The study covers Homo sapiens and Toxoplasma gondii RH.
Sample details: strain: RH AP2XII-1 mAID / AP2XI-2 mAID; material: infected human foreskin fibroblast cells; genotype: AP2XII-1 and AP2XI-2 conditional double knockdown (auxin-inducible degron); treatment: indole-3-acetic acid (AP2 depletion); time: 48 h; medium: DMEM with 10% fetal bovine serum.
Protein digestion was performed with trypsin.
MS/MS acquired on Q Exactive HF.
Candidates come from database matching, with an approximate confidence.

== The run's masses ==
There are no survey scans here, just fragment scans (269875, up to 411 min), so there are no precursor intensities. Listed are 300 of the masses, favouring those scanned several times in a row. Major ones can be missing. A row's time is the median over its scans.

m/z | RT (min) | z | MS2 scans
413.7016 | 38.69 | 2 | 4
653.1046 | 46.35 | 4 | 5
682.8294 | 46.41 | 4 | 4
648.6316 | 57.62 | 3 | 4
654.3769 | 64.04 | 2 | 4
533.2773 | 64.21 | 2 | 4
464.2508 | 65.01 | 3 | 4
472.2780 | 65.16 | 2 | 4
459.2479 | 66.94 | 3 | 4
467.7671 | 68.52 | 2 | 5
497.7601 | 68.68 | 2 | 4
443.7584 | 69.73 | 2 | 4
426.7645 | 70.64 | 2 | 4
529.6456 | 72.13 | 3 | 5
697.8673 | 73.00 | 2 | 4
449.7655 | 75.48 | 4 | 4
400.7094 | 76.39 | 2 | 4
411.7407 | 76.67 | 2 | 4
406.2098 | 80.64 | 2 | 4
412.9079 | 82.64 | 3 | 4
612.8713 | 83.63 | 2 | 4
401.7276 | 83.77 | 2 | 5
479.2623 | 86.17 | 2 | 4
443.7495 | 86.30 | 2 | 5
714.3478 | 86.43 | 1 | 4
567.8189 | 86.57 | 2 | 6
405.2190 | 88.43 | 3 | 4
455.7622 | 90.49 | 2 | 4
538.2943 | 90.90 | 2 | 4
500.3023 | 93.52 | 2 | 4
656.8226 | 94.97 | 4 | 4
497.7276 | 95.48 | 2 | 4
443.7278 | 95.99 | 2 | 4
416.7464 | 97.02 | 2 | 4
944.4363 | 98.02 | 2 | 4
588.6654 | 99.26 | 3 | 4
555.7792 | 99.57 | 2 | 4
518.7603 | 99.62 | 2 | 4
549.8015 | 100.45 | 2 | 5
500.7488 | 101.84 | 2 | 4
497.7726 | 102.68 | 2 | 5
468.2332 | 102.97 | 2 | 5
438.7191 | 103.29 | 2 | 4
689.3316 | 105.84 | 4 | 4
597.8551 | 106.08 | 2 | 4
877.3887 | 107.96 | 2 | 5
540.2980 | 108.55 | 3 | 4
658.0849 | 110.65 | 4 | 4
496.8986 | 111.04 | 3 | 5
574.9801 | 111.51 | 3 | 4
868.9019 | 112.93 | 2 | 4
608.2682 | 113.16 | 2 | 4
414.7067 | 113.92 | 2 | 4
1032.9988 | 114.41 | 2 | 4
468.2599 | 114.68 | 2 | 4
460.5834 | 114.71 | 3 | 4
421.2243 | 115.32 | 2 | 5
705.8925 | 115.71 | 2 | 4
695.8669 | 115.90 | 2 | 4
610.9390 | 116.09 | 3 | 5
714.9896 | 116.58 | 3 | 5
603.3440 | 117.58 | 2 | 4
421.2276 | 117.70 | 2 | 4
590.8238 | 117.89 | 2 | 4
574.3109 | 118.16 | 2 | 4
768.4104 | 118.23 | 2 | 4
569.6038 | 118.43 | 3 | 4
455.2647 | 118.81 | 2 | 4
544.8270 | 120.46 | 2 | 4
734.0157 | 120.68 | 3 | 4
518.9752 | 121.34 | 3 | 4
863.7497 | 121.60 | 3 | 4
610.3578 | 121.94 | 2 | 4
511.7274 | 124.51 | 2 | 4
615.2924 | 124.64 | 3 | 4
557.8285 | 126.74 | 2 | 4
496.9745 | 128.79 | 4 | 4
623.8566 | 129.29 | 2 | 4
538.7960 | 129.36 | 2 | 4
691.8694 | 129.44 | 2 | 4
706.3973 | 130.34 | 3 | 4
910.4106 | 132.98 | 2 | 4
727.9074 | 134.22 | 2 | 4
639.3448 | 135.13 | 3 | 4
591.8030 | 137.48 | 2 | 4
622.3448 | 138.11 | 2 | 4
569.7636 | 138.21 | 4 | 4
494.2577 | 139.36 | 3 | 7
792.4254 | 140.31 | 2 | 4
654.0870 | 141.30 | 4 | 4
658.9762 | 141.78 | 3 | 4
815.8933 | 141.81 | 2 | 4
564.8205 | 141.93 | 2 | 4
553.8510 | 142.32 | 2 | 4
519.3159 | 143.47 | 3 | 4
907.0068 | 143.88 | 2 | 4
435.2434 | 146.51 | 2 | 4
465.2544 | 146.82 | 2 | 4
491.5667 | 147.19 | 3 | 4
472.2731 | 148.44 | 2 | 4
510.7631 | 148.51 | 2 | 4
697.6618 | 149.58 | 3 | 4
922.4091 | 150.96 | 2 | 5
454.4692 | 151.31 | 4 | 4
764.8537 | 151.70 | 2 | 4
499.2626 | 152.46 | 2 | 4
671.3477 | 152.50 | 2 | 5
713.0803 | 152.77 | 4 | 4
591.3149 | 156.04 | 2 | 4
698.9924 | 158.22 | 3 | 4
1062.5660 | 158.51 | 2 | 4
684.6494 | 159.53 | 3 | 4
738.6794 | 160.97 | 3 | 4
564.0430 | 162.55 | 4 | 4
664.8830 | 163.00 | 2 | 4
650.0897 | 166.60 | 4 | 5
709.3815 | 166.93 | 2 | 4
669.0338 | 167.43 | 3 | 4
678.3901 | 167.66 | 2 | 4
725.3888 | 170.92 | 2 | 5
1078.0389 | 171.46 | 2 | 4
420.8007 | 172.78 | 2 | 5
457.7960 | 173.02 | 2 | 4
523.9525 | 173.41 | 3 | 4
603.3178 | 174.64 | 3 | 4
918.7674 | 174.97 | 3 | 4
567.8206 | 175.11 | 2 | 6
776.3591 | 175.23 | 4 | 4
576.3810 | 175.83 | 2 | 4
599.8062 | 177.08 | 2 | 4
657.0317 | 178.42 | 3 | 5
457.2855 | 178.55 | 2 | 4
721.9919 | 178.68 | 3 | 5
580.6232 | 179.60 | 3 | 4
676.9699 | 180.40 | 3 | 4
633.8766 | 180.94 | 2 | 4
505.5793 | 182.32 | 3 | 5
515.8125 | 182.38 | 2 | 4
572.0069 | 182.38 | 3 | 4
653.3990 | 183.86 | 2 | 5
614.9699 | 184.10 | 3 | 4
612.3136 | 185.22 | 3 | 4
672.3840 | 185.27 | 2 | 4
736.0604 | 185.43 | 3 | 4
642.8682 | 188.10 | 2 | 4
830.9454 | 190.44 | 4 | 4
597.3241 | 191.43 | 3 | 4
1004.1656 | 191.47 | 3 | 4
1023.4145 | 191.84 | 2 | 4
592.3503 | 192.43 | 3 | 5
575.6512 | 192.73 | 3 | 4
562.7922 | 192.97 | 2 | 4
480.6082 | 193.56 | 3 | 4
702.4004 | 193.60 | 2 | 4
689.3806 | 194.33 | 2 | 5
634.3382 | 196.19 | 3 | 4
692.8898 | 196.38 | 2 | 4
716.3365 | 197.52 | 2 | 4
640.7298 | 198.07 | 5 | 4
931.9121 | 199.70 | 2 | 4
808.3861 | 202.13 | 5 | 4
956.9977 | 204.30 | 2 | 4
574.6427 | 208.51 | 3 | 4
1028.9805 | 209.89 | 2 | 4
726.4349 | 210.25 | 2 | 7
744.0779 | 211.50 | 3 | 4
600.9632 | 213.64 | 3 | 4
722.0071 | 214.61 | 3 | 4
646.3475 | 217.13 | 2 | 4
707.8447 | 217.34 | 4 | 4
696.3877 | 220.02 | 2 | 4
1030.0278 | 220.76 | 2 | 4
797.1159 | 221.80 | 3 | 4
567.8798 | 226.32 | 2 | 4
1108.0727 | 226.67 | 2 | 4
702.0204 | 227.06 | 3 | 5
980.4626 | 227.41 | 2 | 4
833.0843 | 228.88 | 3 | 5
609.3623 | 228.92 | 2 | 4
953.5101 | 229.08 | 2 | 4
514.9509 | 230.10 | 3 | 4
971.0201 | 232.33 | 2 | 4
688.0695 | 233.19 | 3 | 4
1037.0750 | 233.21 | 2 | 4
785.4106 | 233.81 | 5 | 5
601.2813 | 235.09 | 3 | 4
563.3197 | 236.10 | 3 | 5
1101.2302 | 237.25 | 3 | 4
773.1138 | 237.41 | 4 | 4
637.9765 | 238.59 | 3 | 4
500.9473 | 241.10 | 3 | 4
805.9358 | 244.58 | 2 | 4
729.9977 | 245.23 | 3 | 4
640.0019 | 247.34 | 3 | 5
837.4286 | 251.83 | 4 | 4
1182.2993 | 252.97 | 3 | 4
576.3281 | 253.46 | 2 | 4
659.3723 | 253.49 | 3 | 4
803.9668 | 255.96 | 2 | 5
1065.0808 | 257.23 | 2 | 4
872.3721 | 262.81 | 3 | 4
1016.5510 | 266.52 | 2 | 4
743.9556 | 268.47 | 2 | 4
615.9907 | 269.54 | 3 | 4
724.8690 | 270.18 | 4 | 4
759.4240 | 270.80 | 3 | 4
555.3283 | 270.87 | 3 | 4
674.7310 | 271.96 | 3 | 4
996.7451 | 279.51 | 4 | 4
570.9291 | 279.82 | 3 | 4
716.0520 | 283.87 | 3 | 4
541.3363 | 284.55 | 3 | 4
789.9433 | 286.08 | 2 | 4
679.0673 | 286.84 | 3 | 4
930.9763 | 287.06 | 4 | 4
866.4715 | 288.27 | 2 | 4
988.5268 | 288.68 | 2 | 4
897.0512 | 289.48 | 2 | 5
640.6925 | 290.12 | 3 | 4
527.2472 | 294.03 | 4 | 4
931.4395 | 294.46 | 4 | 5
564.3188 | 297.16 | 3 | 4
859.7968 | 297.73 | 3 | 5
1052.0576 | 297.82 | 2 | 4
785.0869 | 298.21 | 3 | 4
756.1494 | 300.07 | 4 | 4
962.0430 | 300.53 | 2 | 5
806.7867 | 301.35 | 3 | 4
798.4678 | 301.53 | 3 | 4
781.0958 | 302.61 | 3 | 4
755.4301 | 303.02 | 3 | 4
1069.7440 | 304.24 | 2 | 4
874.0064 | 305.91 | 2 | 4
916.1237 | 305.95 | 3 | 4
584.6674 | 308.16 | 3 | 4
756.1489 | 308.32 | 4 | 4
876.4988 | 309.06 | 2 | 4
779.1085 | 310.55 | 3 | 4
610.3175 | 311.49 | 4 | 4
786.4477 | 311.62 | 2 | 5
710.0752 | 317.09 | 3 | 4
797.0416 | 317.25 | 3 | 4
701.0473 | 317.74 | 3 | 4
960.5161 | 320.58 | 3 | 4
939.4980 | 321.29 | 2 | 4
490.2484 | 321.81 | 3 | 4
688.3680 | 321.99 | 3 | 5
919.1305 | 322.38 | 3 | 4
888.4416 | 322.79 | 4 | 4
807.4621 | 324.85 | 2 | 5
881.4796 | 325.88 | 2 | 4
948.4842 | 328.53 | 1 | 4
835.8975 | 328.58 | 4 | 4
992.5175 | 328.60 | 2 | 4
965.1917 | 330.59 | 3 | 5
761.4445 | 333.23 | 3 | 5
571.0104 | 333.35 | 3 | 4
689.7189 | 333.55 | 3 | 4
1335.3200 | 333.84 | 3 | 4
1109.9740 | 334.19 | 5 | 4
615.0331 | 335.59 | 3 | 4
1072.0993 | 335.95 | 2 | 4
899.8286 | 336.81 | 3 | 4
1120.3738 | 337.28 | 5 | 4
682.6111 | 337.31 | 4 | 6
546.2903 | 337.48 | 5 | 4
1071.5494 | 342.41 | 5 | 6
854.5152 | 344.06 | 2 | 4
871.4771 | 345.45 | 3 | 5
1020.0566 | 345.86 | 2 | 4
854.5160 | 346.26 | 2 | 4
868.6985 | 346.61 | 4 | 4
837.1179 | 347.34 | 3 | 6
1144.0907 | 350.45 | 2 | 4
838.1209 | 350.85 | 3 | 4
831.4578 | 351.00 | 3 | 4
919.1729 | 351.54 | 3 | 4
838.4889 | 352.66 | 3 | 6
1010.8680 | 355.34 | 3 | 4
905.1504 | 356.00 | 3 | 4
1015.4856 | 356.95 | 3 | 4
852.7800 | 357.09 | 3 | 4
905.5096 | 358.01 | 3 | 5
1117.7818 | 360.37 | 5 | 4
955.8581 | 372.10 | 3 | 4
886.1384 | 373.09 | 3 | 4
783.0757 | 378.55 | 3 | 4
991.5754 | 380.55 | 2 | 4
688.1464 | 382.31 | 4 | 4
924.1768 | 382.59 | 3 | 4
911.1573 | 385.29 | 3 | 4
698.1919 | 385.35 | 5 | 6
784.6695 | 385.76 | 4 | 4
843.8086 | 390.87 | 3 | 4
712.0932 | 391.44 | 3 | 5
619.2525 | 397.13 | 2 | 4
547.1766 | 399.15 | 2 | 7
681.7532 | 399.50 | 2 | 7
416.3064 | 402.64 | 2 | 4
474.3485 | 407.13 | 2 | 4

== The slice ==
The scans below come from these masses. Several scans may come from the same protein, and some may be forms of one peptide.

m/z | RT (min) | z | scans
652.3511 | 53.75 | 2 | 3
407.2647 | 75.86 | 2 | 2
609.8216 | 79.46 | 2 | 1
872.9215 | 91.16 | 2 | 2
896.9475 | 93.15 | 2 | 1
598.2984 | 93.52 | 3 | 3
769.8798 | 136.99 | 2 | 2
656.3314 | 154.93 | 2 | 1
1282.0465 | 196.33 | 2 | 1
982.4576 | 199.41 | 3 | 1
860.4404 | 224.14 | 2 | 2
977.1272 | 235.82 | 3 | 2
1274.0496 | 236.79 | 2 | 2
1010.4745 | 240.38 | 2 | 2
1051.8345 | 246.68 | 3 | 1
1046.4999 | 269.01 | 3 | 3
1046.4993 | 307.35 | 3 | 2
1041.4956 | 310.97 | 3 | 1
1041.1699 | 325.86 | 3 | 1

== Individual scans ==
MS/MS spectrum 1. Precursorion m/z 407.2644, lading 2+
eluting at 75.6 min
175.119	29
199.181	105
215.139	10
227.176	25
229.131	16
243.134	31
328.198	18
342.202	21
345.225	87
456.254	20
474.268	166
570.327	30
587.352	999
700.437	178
Proposed sequence: LILEVAR [0.95]; else LIIEGIR [0.05]
Different peptides fit this precursor.
Source protein: H(+)-transporting two-sector ATPase (TGRH88_072780, A0A7J6K2L3, Toxoplasma gondii)
Peak labels under the best match:
  175.12 y1
  199.18 a2
  215.14 int. LE-CO
  227.18 b2
  229.13 y2-NH3
  243.13 int. LE
  328.20 y3-NH3
  342.20 int. LEV
  345.23 y3
  456.25 y4-H2O
  474.27 y4
  570.33 y5-NH3
  587.35 y5
  700.44 y6

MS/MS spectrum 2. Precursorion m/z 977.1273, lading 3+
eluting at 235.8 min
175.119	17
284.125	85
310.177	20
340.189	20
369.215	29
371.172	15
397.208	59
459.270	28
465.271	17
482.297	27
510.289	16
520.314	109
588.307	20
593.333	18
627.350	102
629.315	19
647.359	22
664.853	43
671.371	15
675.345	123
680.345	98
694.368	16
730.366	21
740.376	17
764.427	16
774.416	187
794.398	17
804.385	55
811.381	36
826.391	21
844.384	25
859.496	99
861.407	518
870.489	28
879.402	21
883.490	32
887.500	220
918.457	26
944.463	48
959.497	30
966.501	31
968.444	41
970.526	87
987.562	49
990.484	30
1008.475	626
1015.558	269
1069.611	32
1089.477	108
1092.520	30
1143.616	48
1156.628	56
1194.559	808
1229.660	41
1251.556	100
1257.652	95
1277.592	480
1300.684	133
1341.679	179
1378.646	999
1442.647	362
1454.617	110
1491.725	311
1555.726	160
Proposed sequence: IIREDFLQQNAFSDYDYMC(+57.02)PLYK [0.99]
Source protein: H(+)-transporting two-sector ATPase (TGRH88_072780, A0A7J6K2L3, Toxoplasma gondii)
Peak labels:
  310.18 y2
  520.31 y4
  627.35 b5
  664.85 b11(2+)
  680.35 y5
  774.42 b6
  811.38 y6
  887.50 b7
  987.56 a8
  1015.56 b8
  1089.48 y8
  1143.62 b9
  1229.66 a10
  1257.65 b10
Likely co-fragmented peptide: GPELLTM(+15.99)WFGESEANVR [z=2] - y1 175.12, b3 284.13, b4 397.21, y4 459.27, y5 588.31, y6 675.35, y7 804.39, y8 861.41, y9 1008.48, y10 1194.56, b11 1277.59, y12 1442.65, y13 1555.73

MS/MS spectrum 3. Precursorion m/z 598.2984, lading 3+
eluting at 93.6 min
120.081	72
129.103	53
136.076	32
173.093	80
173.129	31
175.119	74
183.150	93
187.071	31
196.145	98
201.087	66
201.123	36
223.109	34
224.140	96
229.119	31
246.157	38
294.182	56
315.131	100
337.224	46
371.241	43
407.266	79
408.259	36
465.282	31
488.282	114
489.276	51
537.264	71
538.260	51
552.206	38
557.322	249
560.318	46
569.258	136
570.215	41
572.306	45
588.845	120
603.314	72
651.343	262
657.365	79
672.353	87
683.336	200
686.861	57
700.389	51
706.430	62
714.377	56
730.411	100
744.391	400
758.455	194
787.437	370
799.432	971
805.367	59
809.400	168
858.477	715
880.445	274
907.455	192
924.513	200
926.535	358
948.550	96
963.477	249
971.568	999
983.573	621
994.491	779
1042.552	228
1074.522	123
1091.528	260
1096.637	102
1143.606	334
Proposed sequence: GEQIPIQM(+15.99)AHDWPVR [0.90]
Source protein: H(+)-transporting two-sector ATPase (TGRH88_072780, A0A7J6K2L3, Toxoplasma gondii)
Peak labels:
  175.12 y1
  187.07 b2
  315.13 b3
  371.24 y3
  557.32 y4
  651.34 y11-CH4SO(2+)
  672.35 y5
  683.34 y11(2+)
  809.40 y6
  880.45 y7
  963.48 y8-CH4SO
Likely co-fragmented peptide: FATVEVTDKPVDEALR [z=3] - y4 488.28, y5 603.31, y7 799.43, y9 1042.55, y10 1143.61

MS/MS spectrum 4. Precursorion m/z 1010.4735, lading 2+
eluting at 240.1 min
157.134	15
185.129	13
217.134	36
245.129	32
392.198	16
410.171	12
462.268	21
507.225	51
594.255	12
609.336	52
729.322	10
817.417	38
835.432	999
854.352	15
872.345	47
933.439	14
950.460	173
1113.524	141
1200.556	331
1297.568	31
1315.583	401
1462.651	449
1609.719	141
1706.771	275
Proposed sequence: ALEPFFDSYDPEFSSLR [0.99]
Source protein: H(+)-transporting two-sector ATPase (TGRH88_072780, A0A7J6K2L3, Toxoplasma gondii)
Peak labels:
  157.13 a2
  185.13 b2
  217.13 int. PF-CO
  245.13 int. PF
  392.20 int. PFF
  410.17 int. FFD
  462.27 y4
  507.23 int. PFFD
  594.26 int. PFFDS
  609.34 y5
  817.42 y7-H2O
  835.43 y7
  933.44 y8-NH3
  950.46 y8
  1113.52 y9
  1200.56 y10
  1297.57 y11-H2O
  1315.58 y11
  1462.65 y12
  1609.72 y13
  1706.77 y14

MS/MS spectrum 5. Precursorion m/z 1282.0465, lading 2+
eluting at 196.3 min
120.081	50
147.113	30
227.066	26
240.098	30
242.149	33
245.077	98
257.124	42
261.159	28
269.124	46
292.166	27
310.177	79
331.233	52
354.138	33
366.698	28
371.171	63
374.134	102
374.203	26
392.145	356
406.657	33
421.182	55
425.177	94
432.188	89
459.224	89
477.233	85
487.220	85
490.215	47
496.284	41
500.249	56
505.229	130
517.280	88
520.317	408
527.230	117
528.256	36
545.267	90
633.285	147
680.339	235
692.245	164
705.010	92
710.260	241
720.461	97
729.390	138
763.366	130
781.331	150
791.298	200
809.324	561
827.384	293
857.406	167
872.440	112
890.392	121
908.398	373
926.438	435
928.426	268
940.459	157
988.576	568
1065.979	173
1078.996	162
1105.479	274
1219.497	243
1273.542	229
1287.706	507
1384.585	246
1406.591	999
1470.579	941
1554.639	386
Against scan 2, the neutral mass is about 366.28 Da lighter. The peaks in common include scan 2's y2, y4 and y5.
Proposed sequence: EDFLQQNAFSDYDYM(+15.99)C(+57.02)PLYK [0.99]
Source protein: H(+)-transporting two-sector ATPase (TGRH88_072780, A0A7J6K2L3, Toxoplasma gondii)
Peak labels:
  120.08 imm(F)
  147.11 y1
  227.07 b2-H2O
  245.08 b2
  292.17 y2-H2O
  310.18 y2
  374.13 b3-H2O
  392.15 b3
  477.23 a4
  487.22 b4-H2O
  505.23 b4
  517.28 int. FLQQ
  520.32 y4
  633.29 b5
  680.34 y5
  809.32 y12(2+)
  827.38 y6
  926.44 y7-CH4SO
  928.43 b8-H2O
  1105.48 y8
  1273.54 parent-NH3(2+)
  1406.59 y11-CH4SO
  1470.58 y11

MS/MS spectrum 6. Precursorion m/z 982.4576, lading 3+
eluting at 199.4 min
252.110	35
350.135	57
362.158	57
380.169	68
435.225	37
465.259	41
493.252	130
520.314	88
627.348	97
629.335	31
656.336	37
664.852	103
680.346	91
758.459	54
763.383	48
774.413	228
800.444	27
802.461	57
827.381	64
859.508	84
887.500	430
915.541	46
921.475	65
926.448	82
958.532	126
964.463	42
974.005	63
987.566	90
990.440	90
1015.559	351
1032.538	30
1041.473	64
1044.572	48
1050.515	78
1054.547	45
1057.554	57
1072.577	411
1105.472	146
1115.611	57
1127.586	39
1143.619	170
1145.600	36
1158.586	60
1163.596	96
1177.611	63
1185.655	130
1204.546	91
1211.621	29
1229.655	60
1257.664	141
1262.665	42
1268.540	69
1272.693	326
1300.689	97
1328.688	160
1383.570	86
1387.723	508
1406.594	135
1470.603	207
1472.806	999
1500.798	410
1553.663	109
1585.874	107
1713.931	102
Compared with scan 2, this peptide measures about 15.99 Da heavier. The peaks in common include scan 2's b6, b7, b8, b9, b10, b11(2+), y4 and y5. Moved by the same mass: scan 2's y6 to 827.38, y8 to 1105.47.
Proposed sequence: IIREDFLQQNAFSDYDYM(+15.99)C(+57.02)PLYK [0.99]
Source protein: H(+)-transporting two-sector ATPase (TGRH88_072780, A0A7J6K2L3, Toxoplasma gondii)
Peak labels:
  350.14 int. FSD
  520.31 y4
  627.35 b5
  629.34 b10(2+)
  656.34 b11-NH3(2+)
  664.85 b11(2+)
  680.35 y5
  763.38 y6-CH4SO
  774.41 b6
  827.38 y6
  859.51 a7
  887.50 b7
  926.45 y7-CH4SO
  987.57 a8
  990.44 y7
  1015.56 b8
  1041.47 y8-CH4SO
  1105.47 y8
  1143.62 b9
  1257.66 b10
  1268.54 y9
  1328.69 b11
  1383.57 y10
  1406.59 y11-CH4SO
  1470.60 y11
  1553.66 y12-CH4SO

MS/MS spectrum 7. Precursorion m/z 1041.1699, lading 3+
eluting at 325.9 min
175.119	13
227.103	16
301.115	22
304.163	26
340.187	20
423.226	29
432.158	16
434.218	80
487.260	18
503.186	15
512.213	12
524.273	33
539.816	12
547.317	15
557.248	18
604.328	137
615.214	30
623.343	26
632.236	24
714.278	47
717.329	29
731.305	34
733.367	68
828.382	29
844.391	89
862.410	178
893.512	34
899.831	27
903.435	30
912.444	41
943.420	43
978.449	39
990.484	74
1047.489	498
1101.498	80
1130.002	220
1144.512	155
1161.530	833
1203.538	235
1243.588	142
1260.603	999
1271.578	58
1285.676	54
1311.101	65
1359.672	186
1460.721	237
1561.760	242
Proposed sequence: GNEMAEVLTEFPELTTVVNGQEEGIMQR [0.99]
Source protein: H(+)-transporting two-sector ATPase (TGRH88_072780, A0A7J6K2L3, Toxoplasma gondii)
Peak labels:
  175.12 y1
  227.10 int. PE
  301.12 b3
  340.19 int. PEL
  432.16 b4
  434.22 y3
  487.26 int. FPEL
  604.33 y5
  615.21 b6-NH3
  632.24 b6
  714.28 b7-NH3
  731.31 b7
  733.37 y6
  844.39 b8
  862.41 y7
  1047.49 y9
  1144.51 y10-NH3
  1161.53 y10
  1203.54 b11-H2O
  1260.60 y11
  1359.67 y12
  1460.72 y13
  1561.76 y14

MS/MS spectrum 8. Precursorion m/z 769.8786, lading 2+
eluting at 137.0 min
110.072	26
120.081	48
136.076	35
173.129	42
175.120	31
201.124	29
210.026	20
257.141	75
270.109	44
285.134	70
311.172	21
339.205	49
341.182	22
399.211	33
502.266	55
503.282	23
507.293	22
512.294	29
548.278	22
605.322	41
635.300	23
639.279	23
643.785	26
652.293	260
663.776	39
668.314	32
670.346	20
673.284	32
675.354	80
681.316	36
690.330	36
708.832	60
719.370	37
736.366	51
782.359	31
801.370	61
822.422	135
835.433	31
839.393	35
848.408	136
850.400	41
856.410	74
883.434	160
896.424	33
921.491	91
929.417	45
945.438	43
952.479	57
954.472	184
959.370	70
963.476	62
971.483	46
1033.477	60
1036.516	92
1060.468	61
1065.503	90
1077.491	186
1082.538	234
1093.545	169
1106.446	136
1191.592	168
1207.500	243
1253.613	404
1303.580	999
Proposed sequence: HFPSVNWTTSFSK as its M+1 isotope [0.40]; else something unlisted [0.60]
Source protein: H(+)-transporting two-sector ATPase (TGRH88_072780, A0A7J6K2L3, Toxoplasma gondii), if the peptide is right
Peak labels:
  110.07 imm(H)
  120.08 imm(F)
  257.14 a2
  285.13 b2
  670.35 y6
  839.39 y7-NH3
  850.40 b7-H2O
  856.41 y7
  1253.61 y11

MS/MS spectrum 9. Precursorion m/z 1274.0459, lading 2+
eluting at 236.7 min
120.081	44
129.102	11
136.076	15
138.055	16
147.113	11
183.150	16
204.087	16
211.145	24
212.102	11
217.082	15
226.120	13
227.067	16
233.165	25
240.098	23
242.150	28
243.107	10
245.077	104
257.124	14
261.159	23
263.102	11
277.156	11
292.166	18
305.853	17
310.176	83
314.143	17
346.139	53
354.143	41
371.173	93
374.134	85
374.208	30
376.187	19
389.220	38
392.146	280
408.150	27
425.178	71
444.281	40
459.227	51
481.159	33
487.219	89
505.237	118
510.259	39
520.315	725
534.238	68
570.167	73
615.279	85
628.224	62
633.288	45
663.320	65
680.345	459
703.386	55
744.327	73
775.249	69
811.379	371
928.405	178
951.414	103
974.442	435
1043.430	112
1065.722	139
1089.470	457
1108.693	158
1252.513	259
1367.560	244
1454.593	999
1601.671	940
Compared with scan 5, this peptide measures about 16.00 Da lighter. The peaks in common include scan 5's b2, b3, b4, b5, y1, y2, y4 and y5. Shifted by that mass: scan 5's y6 to 811.38, y8 to 1089.47, y11 to 1454.59.
Proposed sequence: EDFLQQNAFSDYDYMC(+57.02)PLYK [0.99]
Source protein: H(+)-transporting two-sector ATPase (TGRH88_072780, A0A7J6K2L3, Toxoplasma gondii)
Peak labels:
  120.08 imm(F)
  129.10 y1-H2O
  136.08 imm(Y)
  147.11 y1
  183.15 int. PL-CO
  211.15 int. PL
  217.08 a2
  227.07 b2-H2O
  233.17 int. FL-CO
  242.15 int. LQ
  243.11 int. QN
  245.08 b2
  257.12 int. QQ
  261.16 int. FL
  263.10 int. DF
  277.16 int. LY
  292.17 y2-H2O
  310.18 y2
  314.14 int. QNA
  371.17 int. C(+57.02)PL
  374.13 b3-H2O
  374.21 int. PLY
  376.19 int. DFL
  389.22 int. FLQ
  392.15 b3
  481.16 int. SDYD
  487.22 b4-H2O
  505.24 b4
  520.32 y4
  534.24 int. C(+57.02)PLY
  570.17 int. DYMC(+57.02)
  615.28 b5-H2O
  633.29 b5
  663.32 y5-NH3
  680.35 y5
  744.33 b6-NH3
  811.38 y6
  928.41 b8-H2O
  974.44 y7
  1089.47 y8
  1252.51 y9
  1367.56 y10
  1454.59 y11
  1601.67 y12

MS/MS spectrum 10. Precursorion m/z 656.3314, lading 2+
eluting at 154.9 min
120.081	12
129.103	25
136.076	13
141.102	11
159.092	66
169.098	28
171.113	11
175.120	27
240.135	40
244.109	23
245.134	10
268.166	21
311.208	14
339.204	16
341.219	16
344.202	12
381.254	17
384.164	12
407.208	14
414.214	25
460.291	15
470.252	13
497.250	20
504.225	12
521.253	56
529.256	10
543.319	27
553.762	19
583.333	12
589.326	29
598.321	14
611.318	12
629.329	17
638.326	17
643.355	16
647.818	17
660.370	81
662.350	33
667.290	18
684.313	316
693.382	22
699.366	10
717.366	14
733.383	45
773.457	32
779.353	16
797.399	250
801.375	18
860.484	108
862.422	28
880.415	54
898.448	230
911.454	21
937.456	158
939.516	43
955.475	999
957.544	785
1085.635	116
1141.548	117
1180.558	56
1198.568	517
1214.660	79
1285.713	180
Proposed sequence: IGWGTIYNTMR [0.99]
Source protein: H(+)-transporting two-sector ATPase (TGRH88_072780, A0A7J6K2L3, Toxoplasma gondii)
Peak labels:
  136.08 imm(Y)
  159.09 imm(W)
  171.11 b2
  175.12 y1
  244.11 int. GW
  407.21 y3
  414.21 b4
  497.25 b5-H2O
  504.23 y4-NH3
  521.25 y4
  647.82 parent-NH3(2+)
  667.29 y5-NH3
  684.31 y5
  797.40 y6
  898.45 y7
  937.46 y8-H2O
  955.48 y8
  1141.55 y9
  1180.56 y10-H2O
  1198.57 y10

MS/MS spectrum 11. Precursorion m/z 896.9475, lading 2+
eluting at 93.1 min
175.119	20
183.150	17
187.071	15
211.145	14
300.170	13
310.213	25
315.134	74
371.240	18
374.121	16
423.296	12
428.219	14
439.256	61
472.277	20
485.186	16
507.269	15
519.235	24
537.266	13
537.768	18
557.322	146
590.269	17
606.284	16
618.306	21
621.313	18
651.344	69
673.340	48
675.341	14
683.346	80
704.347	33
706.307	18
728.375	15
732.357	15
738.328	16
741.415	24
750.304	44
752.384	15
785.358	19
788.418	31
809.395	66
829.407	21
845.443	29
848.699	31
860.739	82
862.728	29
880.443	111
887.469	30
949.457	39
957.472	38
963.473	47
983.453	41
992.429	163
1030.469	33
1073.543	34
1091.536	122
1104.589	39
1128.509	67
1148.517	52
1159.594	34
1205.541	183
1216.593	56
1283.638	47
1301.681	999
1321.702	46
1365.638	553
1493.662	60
The same neutral mass as scan 3, in a different charge state and at about the same time. Recurring here: that scan's b2, b3, y1, y3, y4, y6, y7 and y11(2+).
Proposed sequence: GEQIPIQM(+15.99)AHDWPVR [0.90]
Source protein: H(+)-transporting two-sector ATPase (TGRH88_072780, A0A7J6K2L3, Toxoplasma gondii)
Peak labels:
  175.12 y1
  187.07 b2
  315.13 b3
  371.24 y3
  428.22 b4
  557.32 y4
  621.31 b6-NH3
  651.34 y11-CH4SO(2+)
  683.35 y11(2+)
  809.40 y6
  880.44 y7
  1091.54 y9-CH4SO
  1301.68 y11-CH4SO
Likely co-fragmented peptide: LWQC(+57.02)GGVLEC(+57.02)APC(+57.02)SR [z=2] - b2 300.17, y4 519.24, y5 590.27, y6 750.30, y8 992.43, y10 1148.52, y11 1205.54

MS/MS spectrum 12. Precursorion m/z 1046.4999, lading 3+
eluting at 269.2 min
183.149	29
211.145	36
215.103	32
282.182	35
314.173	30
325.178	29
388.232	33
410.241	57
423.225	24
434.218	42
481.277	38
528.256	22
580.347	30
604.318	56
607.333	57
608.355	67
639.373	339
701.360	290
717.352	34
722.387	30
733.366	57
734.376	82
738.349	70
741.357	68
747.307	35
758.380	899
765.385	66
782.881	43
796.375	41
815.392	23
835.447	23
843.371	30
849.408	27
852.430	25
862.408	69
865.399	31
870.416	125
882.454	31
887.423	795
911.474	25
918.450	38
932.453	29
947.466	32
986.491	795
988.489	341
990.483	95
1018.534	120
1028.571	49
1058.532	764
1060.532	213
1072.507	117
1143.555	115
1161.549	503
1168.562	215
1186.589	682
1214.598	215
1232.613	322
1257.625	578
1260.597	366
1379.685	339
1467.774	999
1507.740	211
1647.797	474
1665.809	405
Relative to scan 7, the neutral mass is about 15.99 Da heavier. Recurring here: that scan's y3, y5, y6, y7, y10 and y11. Shifted by that mass: that scan's b7 to 747.31.
Proposed sequence: GNEM(+15.99)AEVLTEFPELTTVVNGQEEGIMQR [0.90]
Source protein: H(+)-transporting two-sector ATPase (TGRH88_072780, A0A7J6K2L3, Toxoplasma gondii)
Peak labels:
  434.22 y3
  604.32 y5
  733.37 y6
  747.31 b7
  843.37 b8-NH3
  862.41 y7
  990.48 y8
  1161.55 y10
  1260.60 y11

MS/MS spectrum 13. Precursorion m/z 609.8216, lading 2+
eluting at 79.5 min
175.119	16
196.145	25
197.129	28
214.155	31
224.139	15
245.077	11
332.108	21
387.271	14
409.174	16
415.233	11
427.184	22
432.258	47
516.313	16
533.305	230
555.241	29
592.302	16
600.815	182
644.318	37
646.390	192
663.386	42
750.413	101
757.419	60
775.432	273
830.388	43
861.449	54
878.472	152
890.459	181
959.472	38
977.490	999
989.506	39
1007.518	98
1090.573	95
Proposed sequence: QLSDEITSGLR [0.99]
Source protein: H(+)-transporting two-sector ATPase (TGRH88_072780, A0A7J6K2L3, Toxoplasma gondii)
Peak labels:
  175.12 y1
  214.16 a2
  224.14 b2-H2O
  245.08 int. DE
  332.11 int. SDE
  415.23 y4-NH3
  427.18 b4-NH3
  432.26 y4
  533.31 y5
  555.24 b5-H2O
  600.82 parent-H2O(2+)
  646.39 y6
  757.42 y7-H2O
  775.43 y7
  890.46 y8
  959.47 y9-H2O
  977.49 y9
  1090.57 y10

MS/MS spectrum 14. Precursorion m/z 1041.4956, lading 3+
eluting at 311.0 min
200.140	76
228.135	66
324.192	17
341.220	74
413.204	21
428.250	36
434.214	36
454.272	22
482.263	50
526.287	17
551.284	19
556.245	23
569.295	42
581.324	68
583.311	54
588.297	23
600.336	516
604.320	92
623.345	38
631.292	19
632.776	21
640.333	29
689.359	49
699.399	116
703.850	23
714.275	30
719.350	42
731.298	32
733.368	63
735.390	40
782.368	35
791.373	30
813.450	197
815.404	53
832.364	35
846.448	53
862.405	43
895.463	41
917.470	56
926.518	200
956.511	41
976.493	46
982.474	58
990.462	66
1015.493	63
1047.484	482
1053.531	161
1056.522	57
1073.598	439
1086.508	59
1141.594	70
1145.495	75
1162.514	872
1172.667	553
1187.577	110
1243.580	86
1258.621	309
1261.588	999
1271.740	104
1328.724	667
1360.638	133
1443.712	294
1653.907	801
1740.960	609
Against scan 7, the neutral mass is about 0.98 Da heavier. The peaks in common include scan 7's b7, y3, y5, y6, y7 and y9. Moved by the same mass: that scan's y10 to 1162.51, y11 to 1261.59, y12 to 1360.64.
Proposed sequence: GNEMAEVLTEFPELTTVVN(+0.98)GQEEGIMQR [0.90]
Source protein: H(+)-transporting two-sector ATPase (TGRH88_072780, A0A7J6K2L3, Toxoplasma gondii)
Peak labels:
  434.21 y3
  604.32 y5
  631.29 y11(2+)
  714.28 b7-NH3
  731.30 b7
  733.37 y6
  862.41 y7
  990.46 y8
  1047.48 y9
  1145.50 y10-NH3
  1162.51 y10
  1187.58 y21-H2O(2+)
  1261.59 y11
  1360.64 y12

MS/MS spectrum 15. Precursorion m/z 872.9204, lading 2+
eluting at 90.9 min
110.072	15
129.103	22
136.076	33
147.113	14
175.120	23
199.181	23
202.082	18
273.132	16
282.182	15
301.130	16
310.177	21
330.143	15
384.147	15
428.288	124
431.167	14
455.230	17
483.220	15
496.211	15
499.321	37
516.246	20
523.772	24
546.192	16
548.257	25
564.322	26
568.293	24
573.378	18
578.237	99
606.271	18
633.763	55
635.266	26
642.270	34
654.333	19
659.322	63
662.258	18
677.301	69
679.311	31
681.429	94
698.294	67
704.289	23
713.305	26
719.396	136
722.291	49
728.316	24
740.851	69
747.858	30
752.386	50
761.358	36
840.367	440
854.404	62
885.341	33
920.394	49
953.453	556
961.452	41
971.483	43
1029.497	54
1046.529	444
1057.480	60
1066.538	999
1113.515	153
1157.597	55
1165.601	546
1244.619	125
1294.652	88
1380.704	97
Proposed sequence: YSNSQVIIYVGC(+57.02)GER [0.99]
Source protein: H(+)-transporting two-sector ATPase (TGRH88_072780, A0A7J6K2L3, Toxoplasma gondii)
Peak labels:
  136.08 imm(Y)
  175.12 y1
  202.08 int. SN
  330.14 int. NSQ
  578.24 y5
  677.30 y6
  679.31 b6
  747.86 y13(2+)
  840.37 y7
  953.45 y8
  1066.54 y9
  1165.60 y10
  1380.70 y12

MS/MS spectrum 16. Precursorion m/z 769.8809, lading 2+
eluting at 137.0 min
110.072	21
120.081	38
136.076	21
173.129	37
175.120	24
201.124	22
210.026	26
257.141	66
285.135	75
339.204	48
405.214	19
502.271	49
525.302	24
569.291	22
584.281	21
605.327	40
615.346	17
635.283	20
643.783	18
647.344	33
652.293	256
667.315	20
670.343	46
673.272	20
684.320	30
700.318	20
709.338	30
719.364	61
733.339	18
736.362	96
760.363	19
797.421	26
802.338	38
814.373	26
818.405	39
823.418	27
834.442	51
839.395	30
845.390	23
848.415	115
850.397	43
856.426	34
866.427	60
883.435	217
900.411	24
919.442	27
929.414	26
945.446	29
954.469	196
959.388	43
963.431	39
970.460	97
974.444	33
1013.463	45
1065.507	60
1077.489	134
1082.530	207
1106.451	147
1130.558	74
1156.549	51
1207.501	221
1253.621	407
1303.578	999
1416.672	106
Proposed sequence: HFPSVNWTTSFSK as its M+1 isotope [0.99]
Source protein: H(+)-transporting two-sector ATPase (TGRH88_072780, A0A7J6K2L3, Toxoplasma gondii)
Peak labels:
  110.07 imm(H)
  120.08 imm(F)
  257.14 a2
  285.14 b2
  569.29 y5
  670.34 y6
  760.36 parent-H2O(2+)
  839.40 y7-NH3
  850.40 b7-H2O
  856.43 y7
  970.46 y8
  1156.55 y10
  1253.62 y11

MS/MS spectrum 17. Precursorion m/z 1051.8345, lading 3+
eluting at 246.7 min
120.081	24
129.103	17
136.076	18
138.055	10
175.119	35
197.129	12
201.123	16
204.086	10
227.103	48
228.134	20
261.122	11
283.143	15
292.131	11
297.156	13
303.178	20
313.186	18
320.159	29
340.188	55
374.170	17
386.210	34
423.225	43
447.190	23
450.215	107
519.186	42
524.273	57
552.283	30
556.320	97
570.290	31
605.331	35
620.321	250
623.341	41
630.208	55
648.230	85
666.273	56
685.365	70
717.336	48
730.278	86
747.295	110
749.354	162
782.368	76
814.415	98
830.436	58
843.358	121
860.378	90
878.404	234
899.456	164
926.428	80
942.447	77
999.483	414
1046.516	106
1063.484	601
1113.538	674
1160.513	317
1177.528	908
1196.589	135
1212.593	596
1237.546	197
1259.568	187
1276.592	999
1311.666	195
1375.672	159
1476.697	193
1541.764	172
Compared with scan 12, the neutral mass is about 16.00 Da heavier. Recurring here: scan 12's b7. Shifted by that mass: that scan's y3 to 450.22, y5 to 620.32, y6 to 749.35, y7 to 878.40, y10 to 1177.53.
Proposed sequence: GNEM(+15.99)AEVLTEFPELTTVVNGQEEGIM(+15.99)QR [0.99]
Source protein: H(+)-transporting two-sector ATPase (TGRH88_072780, A0A7J6K2L3, Toxoplasma gondii)
Peak labels:
  120.08 imm(F)
  175.12 y1
  201.12 int. TV
  227.10 int. PE
  303.18 y2
  313.19 int. VVN
  340.19 int. PEL
  374.17 int. EFP
  447.19 int. M(+15.99)AEV
  450.22 y3
  519.19 b5
  556.32 y5-CH4SO
  620.32 y5
  630.21 b6-H2O
  648.23 b6
  685.37 y6-CH4SO
  730.28 b7-NH3
  747.30 b7
  749.35 y6
  843.36 b8-NH3
  860.38 b8
  878.40 y7
  999.48 y9-CH4SO
  1063.48 y9
  1160.51 y10-NH3
  1177.53 y10
  1212.59 y11-CH4SO
  1237.55 b11
  1259.57 y11-NH3
  1276.59 y11
  1311.67 y12-CH4SO
  1375.67 y12
  1476.70 y13

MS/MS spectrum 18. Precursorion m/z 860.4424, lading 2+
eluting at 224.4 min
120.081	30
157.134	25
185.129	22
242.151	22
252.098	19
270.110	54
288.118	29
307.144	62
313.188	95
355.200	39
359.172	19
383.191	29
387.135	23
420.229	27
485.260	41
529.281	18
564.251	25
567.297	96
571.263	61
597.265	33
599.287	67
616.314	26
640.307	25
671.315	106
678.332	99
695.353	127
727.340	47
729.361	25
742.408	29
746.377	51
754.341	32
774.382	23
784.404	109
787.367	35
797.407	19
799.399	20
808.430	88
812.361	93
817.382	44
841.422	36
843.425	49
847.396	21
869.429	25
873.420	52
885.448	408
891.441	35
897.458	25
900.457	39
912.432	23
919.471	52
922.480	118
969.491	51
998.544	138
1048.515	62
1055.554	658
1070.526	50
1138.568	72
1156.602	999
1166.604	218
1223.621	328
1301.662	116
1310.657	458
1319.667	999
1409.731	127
Proposed sequence: EASIYTGITLGEYFR [0.90]
Source protein: H(+)-transporting two-sector ATPase (TGRH88_072780, A0A7J6K2L3, Toxoplasma gondii)
Peak labels:
  120.08 imm(F)
  270.11 b3-H2O
  288.12 b3
  383.19 b4-H2O
  597.27 y4-NH3
  671.32 y5
  784.40 y6
  885.45 y7
  998.54 y8
  1055.55 y9
  1156.60 y10
  1301.66 y11-H2O
  1319.67 y11

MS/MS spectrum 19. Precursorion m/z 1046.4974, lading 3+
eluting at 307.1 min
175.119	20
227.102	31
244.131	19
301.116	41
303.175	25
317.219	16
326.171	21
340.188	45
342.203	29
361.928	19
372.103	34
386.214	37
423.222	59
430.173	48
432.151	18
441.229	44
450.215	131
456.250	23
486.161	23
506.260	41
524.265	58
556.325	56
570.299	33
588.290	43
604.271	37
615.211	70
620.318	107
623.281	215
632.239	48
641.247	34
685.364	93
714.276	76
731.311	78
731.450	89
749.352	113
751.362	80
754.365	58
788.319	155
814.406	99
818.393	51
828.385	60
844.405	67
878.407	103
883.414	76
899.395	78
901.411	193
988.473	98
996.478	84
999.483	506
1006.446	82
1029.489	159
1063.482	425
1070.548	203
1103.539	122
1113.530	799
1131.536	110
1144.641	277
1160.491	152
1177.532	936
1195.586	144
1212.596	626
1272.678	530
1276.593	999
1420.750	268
Compared with scan 17, the neutral mass is about 16.01 Da lighter. The peaks in common include that scan's y2, y3, y5, y6, y7, y9, y10 and y11.
Proposed sequence: GNEMAEVLTEFPELTTVVNGQEEGIM(+15.99)QR [0.98]
Source protein: H(+)-transporting two-sector ATPase (TGRH88_072780, A0A7J6K2L3, Toxoplasma gondii)
Peak labels:
  175.12 y1
  301.12 b3
  303.18 y2
  340.19 int. PEL
  342.20 int. EVL
  386.21 y3-CH4SO
  432.15 b4
  450.22 y3
  486.16 b5-NH3
  615.21 b6-NH3
  620.32 y5
  632.24 b6
  685.36 y6-CH4SO
  714.28 b7-NH3
  731.31 b7
  749.35 y6
  814.41 y7-CH4SO
  878.41 y7
  999.48 y9-CH4SO
  1006.45 y8
  1063.48 y9
  1113.53 y10-CH4SO
  1160.49 y10-NH3
  1177.53 y10
  1195.59 y21-NH3(2+)
  1212.60 y11-CH4SO
  1276.59 y11

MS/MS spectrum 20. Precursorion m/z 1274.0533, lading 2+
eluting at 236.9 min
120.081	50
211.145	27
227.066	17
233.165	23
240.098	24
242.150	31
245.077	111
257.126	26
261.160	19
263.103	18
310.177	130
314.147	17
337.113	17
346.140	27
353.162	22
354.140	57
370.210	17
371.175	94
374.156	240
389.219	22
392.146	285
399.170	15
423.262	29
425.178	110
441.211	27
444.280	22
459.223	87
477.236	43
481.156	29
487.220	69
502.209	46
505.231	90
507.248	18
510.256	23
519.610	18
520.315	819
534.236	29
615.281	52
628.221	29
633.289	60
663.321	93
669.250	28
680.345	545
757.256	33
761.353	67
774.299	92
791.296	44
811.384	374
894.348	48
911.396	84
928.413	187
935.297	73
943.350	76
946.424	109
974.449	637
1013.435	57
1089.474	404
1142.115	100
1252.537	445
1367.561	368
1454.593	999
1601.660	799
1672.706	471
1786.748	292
The same precursor as scan 9 and at about the same time. The peaks in common include that scan's y5, y6, y7, y8, y9, y10, y11 and y12.
Proposed sequence: EDFLQQNAFSDYDYMC(+57.02)PLYK [0.99]
Source protein: H(+)-transporting two-sector ATPase (TGRH88_072780, A0A7J6K2L3, Toxoplasma gondii)
Peak labels:
  120.08 imm(F)
  211.15 int. PL
  227.07 b2-H2O
  233.17 int. FL-CO
  242.15 int. LQ
  245.08 b2
  257.13 int. QQ
  261.16 int. FL
  263.10 int. DF
  310.18 y2
  314.15 int. QNA
  370.21 int. LQQ
  371.18 int. C(+57.02)PL
  389.22 int. FLQ
  392.15 b3
  423.26 y3
  477.24 a4
  481.16 int. SDYD
  487.22 b4-H2O
  505.23 b4
  520.32 y4
  534.24 int. C(+57.02)PLY
  615.28 b5-H2O
  633.29 b5
  663.32 y5-NH3
  680.35 y5
  761.35 b6
  811.38 y6
  928.41 b8-H2O
  946.42 b8
  974.45 y7
  1089.47 y8
  1252.54 y9
  1367.56 y10
  1454.59 y11
  1601.66 y12
  1672.71 y13
  1786.75 y14

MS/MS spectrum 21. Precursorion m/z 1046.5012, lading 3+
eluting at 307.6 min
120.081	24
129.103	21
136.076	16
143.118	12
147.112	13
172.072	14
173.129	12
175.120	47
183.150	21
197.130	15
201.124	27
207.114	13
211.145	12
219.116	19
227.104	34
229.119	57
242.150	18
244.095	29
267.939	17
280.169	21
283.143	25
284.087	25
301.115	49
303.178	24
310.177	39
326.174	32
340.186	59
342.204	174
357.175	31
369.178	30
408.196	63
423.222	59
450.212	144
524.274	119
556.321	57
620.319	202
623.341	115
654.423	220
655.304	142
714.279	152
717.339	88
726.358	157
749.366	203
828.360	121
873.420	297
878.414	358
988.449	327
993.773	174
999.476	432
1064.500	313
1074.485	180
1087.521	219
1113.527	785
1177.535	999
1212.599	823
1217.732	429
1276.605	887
Same precursor as scan 19. Recurring here: that scan's y1, y2, y3, y5, y6, y7, y10 and y11.
Proposed sequence: GNEMAEVLTEFPELTTVVNGQEEGIM(+15.99)QR [0.90]
Source protein: H(+)-transporting two-sector ATPase (TGRH88_072780, A0A7J6K2L3, Toxoplasma gondii)
Peak labels:
  120.08 imm(F)
  172.07 b2
  173.13 int. TV-CO
  175.12 y1
  201.12 int. TV
  227.10 int. PE
  229.12 int. EV
  244.10 int. NE
  284.09 b3-NH3
  301.12 b3
  303.18 y2
  340.19 int. PEL
  342.20 int. EVL
  450.21 y3
  556.32 y5-CH4SO
  620.32 y5
  714.28 b7-NH3
  749.37 y6
  878.41 y7
  988.45 y8-H2O
  1074.49 b10
  1113.53 y10-CH4SO
  1177.54 y10
  1212.60 y11-CH4SO
  1276.61 y11

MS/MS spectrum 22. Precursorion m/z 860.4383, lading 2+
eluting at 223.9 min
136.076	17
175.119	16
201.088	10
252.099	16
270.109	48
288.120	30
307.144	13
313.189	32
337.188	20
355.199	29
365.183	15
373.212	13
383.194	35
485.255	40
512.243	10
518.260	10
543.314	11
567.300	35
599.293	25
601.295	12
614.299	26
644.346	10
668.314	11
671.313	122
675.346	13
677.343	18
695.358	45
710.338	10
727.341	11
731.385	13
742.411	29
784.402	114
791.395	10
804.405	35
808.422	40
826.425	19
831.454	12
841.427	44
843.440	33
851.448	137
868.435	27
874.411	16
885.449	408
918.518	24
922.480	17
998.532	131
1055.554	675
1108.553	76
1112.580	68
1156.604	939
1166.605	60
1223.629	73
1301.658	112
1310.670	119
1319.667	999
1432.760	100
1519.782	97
Same precursor as scan 18. Shared peaks include that scan's b3, y5, y6, y7, y8, y9, y10 and y11.
Proposed sequence: EASIYTGITLGEYFR [0.99]
Source protein: H(+)-transporting two-sector ATPase (TGRH88_072780, A0A7J6K2L3, Toxoplasma gondii)
Peak labels:
  136.08 imm(Y)
  175.12 y1
  201.09 b2
  270.11 b3-H2O
  288.12 b3
  373.21 int. TGIT
  383.19 b4-H2O
  485.26 y3
  614.30 y4
  671.31 y5
  784.40 y6
  885.45 y7
  998.53 y8
  1055.55 y9
  1156.60 y10
  1301.66 y11-H2O
  1319.67 y11
  1432.76 y12
  1519.78 y13

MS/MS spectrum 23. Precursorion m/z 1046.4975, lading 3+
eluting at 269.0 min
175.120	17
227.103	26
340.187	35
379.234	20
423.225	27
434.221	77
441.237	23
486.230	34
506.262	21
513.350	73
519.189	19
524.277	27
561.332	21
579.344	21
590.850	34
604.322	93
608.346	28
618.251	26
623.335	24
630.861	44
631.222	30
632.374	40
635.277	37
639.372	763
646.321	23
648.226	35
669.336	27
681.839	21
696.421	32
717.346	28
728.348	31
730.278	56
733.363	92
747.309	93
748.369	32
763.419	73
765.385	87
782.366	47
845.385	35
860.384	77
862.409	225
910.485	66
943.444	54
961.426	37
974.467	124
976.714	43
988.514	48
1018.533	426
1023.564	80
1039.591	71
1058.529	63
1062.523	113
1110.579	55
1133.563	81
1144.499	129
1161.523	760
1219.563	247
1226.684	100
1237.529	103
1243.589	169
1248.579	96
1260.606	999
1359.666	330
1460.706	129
Same precursor as scan 12 and at about the same time. Recurring here: scan 12's b7, y3, y5, y6, y7, y10 and y11.
Proposed sequence: GNEM(+15.99)AEVLTEFPELTTVVNGQEEGIMQR [0.99]
Source protein: H(+)-transporting two-sector ATPase (TGRH88_072780, A0A7J6K2L3, Toxoplasma gondii)
Peak labels:
  175.12 y1
  227.10 int. PE
  340.19 int. PEL
  434.22 y3
  519.19 b5
  604.32 y5
  648.23 b6
  730.28 b7-NH3
  733.36 y6
  747.31 b7
  845.39 y7-NH3
  860.38 b8
  862.41 y7
  961.43 b9
  1144.50 y10-NH3
  1161.52 y10
  1237.53 b11
  1243.59 y11-NH3
  1260.61 y11
  1359.67 y12
  1460.71 y13

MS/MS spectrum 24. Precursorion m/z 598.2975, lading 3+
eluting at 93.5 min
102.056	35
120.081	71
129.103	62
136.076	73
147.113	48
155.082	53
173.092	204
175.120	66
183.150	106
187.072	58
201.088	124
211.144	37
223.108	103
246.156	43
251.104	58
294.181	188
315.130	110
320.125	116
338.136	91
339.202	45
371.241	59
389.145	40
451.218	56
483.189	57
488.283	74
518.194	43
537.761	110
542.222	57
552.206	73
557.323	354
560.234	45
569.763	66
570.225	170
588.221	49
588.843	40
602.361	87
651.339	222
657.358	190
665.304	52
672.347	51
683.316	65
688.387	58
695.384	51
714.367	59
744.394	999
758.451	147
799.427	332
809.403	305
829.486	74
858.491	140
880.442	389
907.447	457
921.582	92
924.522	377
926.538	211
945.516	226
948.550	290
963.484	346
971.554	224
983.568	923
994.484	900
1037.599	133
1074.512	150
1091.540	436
The same precursor as scan 3 and at about the same time. The peaks in common include scan 3's b2, b3, y1, y3, y4, y5, y6 and y7.
Proposed sequence: GEQIPIQM(+15.99)AHDWPVR [0.90]
Source protein: H(+)-transporting two-sector ATPase (TGRH88_072780, A0A7J6K2L3, Toxoplasma gondii)
Peak labels:
  102.06 imm(E)
  175.12 y1
  187.07 b2
  315.13 b3
  371.24 y3
  557.32 y4
  569.76 y9-NH3(2+)
  672.35 y5
  809.40 y6
  880.44 y7
  963.48 y8-CH4SO
  1091.54 y9-CH4SO

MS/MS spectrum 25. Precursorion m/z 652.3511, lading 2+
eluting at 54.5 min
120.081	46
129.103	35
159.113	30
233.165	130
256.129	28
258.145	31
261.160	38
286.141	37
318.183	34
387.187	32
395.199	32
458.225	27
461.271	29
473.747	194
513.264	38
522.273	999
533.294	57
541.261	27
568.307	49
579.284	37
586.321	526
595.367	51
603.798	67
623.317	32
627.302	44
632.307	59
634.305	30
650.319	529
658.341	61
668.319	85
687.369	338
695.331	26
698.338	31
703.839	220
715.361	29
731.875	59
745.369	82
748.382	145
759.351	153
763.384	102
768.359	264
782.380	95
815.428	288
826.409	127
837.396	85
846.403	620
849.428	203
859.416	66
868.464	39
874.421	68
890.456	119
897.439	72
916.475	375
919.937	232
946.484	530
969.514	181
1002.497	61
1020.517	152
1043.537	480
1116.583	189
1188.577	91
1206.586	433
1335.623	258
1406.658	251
Proposed sequence: FLPPTTTEAQAK [0.90]
Source protein: H(+)-transporting two-sector ATPase (TGRH88_072780, A0A7J6K2L3, Toxoplasma gondii)
Peak labels:
  120.08 imm(F)
  129.10 y1-H2O
  233.17 a2
  261.16 b2
  473.75 y9(2+)
  513.26 y10-H2O(2+)
  522.27 y10(2+)
  627.30 int. PPTTTE
  748.38 y7
  849.43 y8
  946.48 y9
  1043.54 y10

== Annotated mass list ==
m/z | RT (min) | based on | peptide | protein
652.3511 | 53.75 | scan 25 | FLPPTTTEAQAK | H(+)-transporting two-sector ATPase (A0A7J6K2L3)
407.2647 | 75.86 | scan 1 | LILEVAR | H(+)-transporting two-sector ATPase (A0A7J6K2L3)
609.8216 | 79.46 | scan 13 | QLSDEITSGLR | H(+)-transporting two-sector ATPase (A0A7J6K2L3)
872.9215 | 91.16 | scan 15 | YSNSQVIIYVGC(+57.02)GER | H(+)-transporting two-sector ATPase (A0A7J6K2L3)
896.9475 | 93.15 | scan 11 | GEQIPIQM(+15.99)AHDWPVR | H(+)-transporting two-sector ATPase (A0A7J6K2L3)
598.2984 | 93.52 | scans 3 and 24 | GEQIPIQM(+15.99)AHDWPVR | H(+)-transporting two-sector ATPase (A0A7J6K2L3)
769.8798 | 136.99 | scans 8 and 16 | HFPSVNWTTSFSK as its M+1 isotope | H(+)-transporting two-sector ATPase (A0A7J6K2L3)
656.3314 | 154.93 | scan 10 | IGWGTIYNTMR | H(+)-transporting two-sector ATPase (A0A7J6K2L3)
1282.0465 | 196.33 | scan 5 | EDFLQQNAFSDYDYM(+15.99)C(+57.02)PLYK | H(+)-transporting two-sector ATPase (A0A7J6K2L3)
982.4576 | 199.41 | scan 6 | IIREDFLQQNAFSDYDYM(+15.99)C(+57.02)PLYK | H(+)-transporting two-sector ATPase (A0A7J6K2L3)
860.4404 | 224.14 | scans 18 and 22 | EASIYTGITLGEYFR | H(+)-transporting two-sector ATPase (A0A7J6K2L3)
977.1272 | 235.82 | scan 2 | IIREDFLQQNAFSDYDYMC(+57.02)PLYK | H(+)-transporting two-sector ATPase (A0A7J6K2L3)
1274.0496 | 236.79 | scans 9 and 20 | EDFLQQNAFSDYDYMC(+57.02)PLYK | H(+)-transporting two-sector ATPase (A0A7J6K2L3)
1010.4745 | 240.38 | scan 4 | ALEPFFDSYDPEFSSLR | H(+)-transporting two-sector ATPase (A0A7J6K2L3)
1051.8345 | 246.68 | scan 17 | GNEM(+15.99)AEVLTEFPELTTVVNGQEEGIM(+15.99)QR | H(+)-transporting two-sector ATPase (A0A7J6K2L3)
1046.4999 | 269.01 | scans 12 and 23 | GNEM(+15.99)AEVLTEFPELTTVVNGQEEGIMQR | H(+)-transporting two-sector ATPase (A0A7J6K2L3)
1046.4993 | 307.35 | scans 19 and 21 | GNEMAEVLTEFPELTTVVNGQEEGIM(+15.99)QR | H(+)-transporting two-sector ATPase (A0A7J6K2L3)
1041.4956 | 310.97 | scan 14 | GNEMAEVLTEFPELTTVVN(+0.98)GQEEGIMQR | H(+)-transporting two-sector ATPase (A0A7J6K2L3)
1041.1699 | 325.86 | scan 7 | GNEMAEVLTEFPELTTVVNGQEEGIMQR | H(+)-transporting two-sector ATPase (A0A7J6K2L3)

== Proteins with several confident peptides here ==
- Scans 1, 2, 3, 4, 5, 6, 7, 9, 10, 11, 12, 13, 14, 15, 16, 17, 18, 19, 20, 21, 22, 23, 24 and 25: 12 peptides of H(+)-transporting two-sector ATPase (TGRH88_072780, A0A7J6K2L3, Toxoplasma gondii). These scans cover residues 197-211, 265-307, 323-337, 443-455, 459-475, 506-535, 564-574, 585-596 and 601-611 of its 616 residues. Scan 8 may belong here too.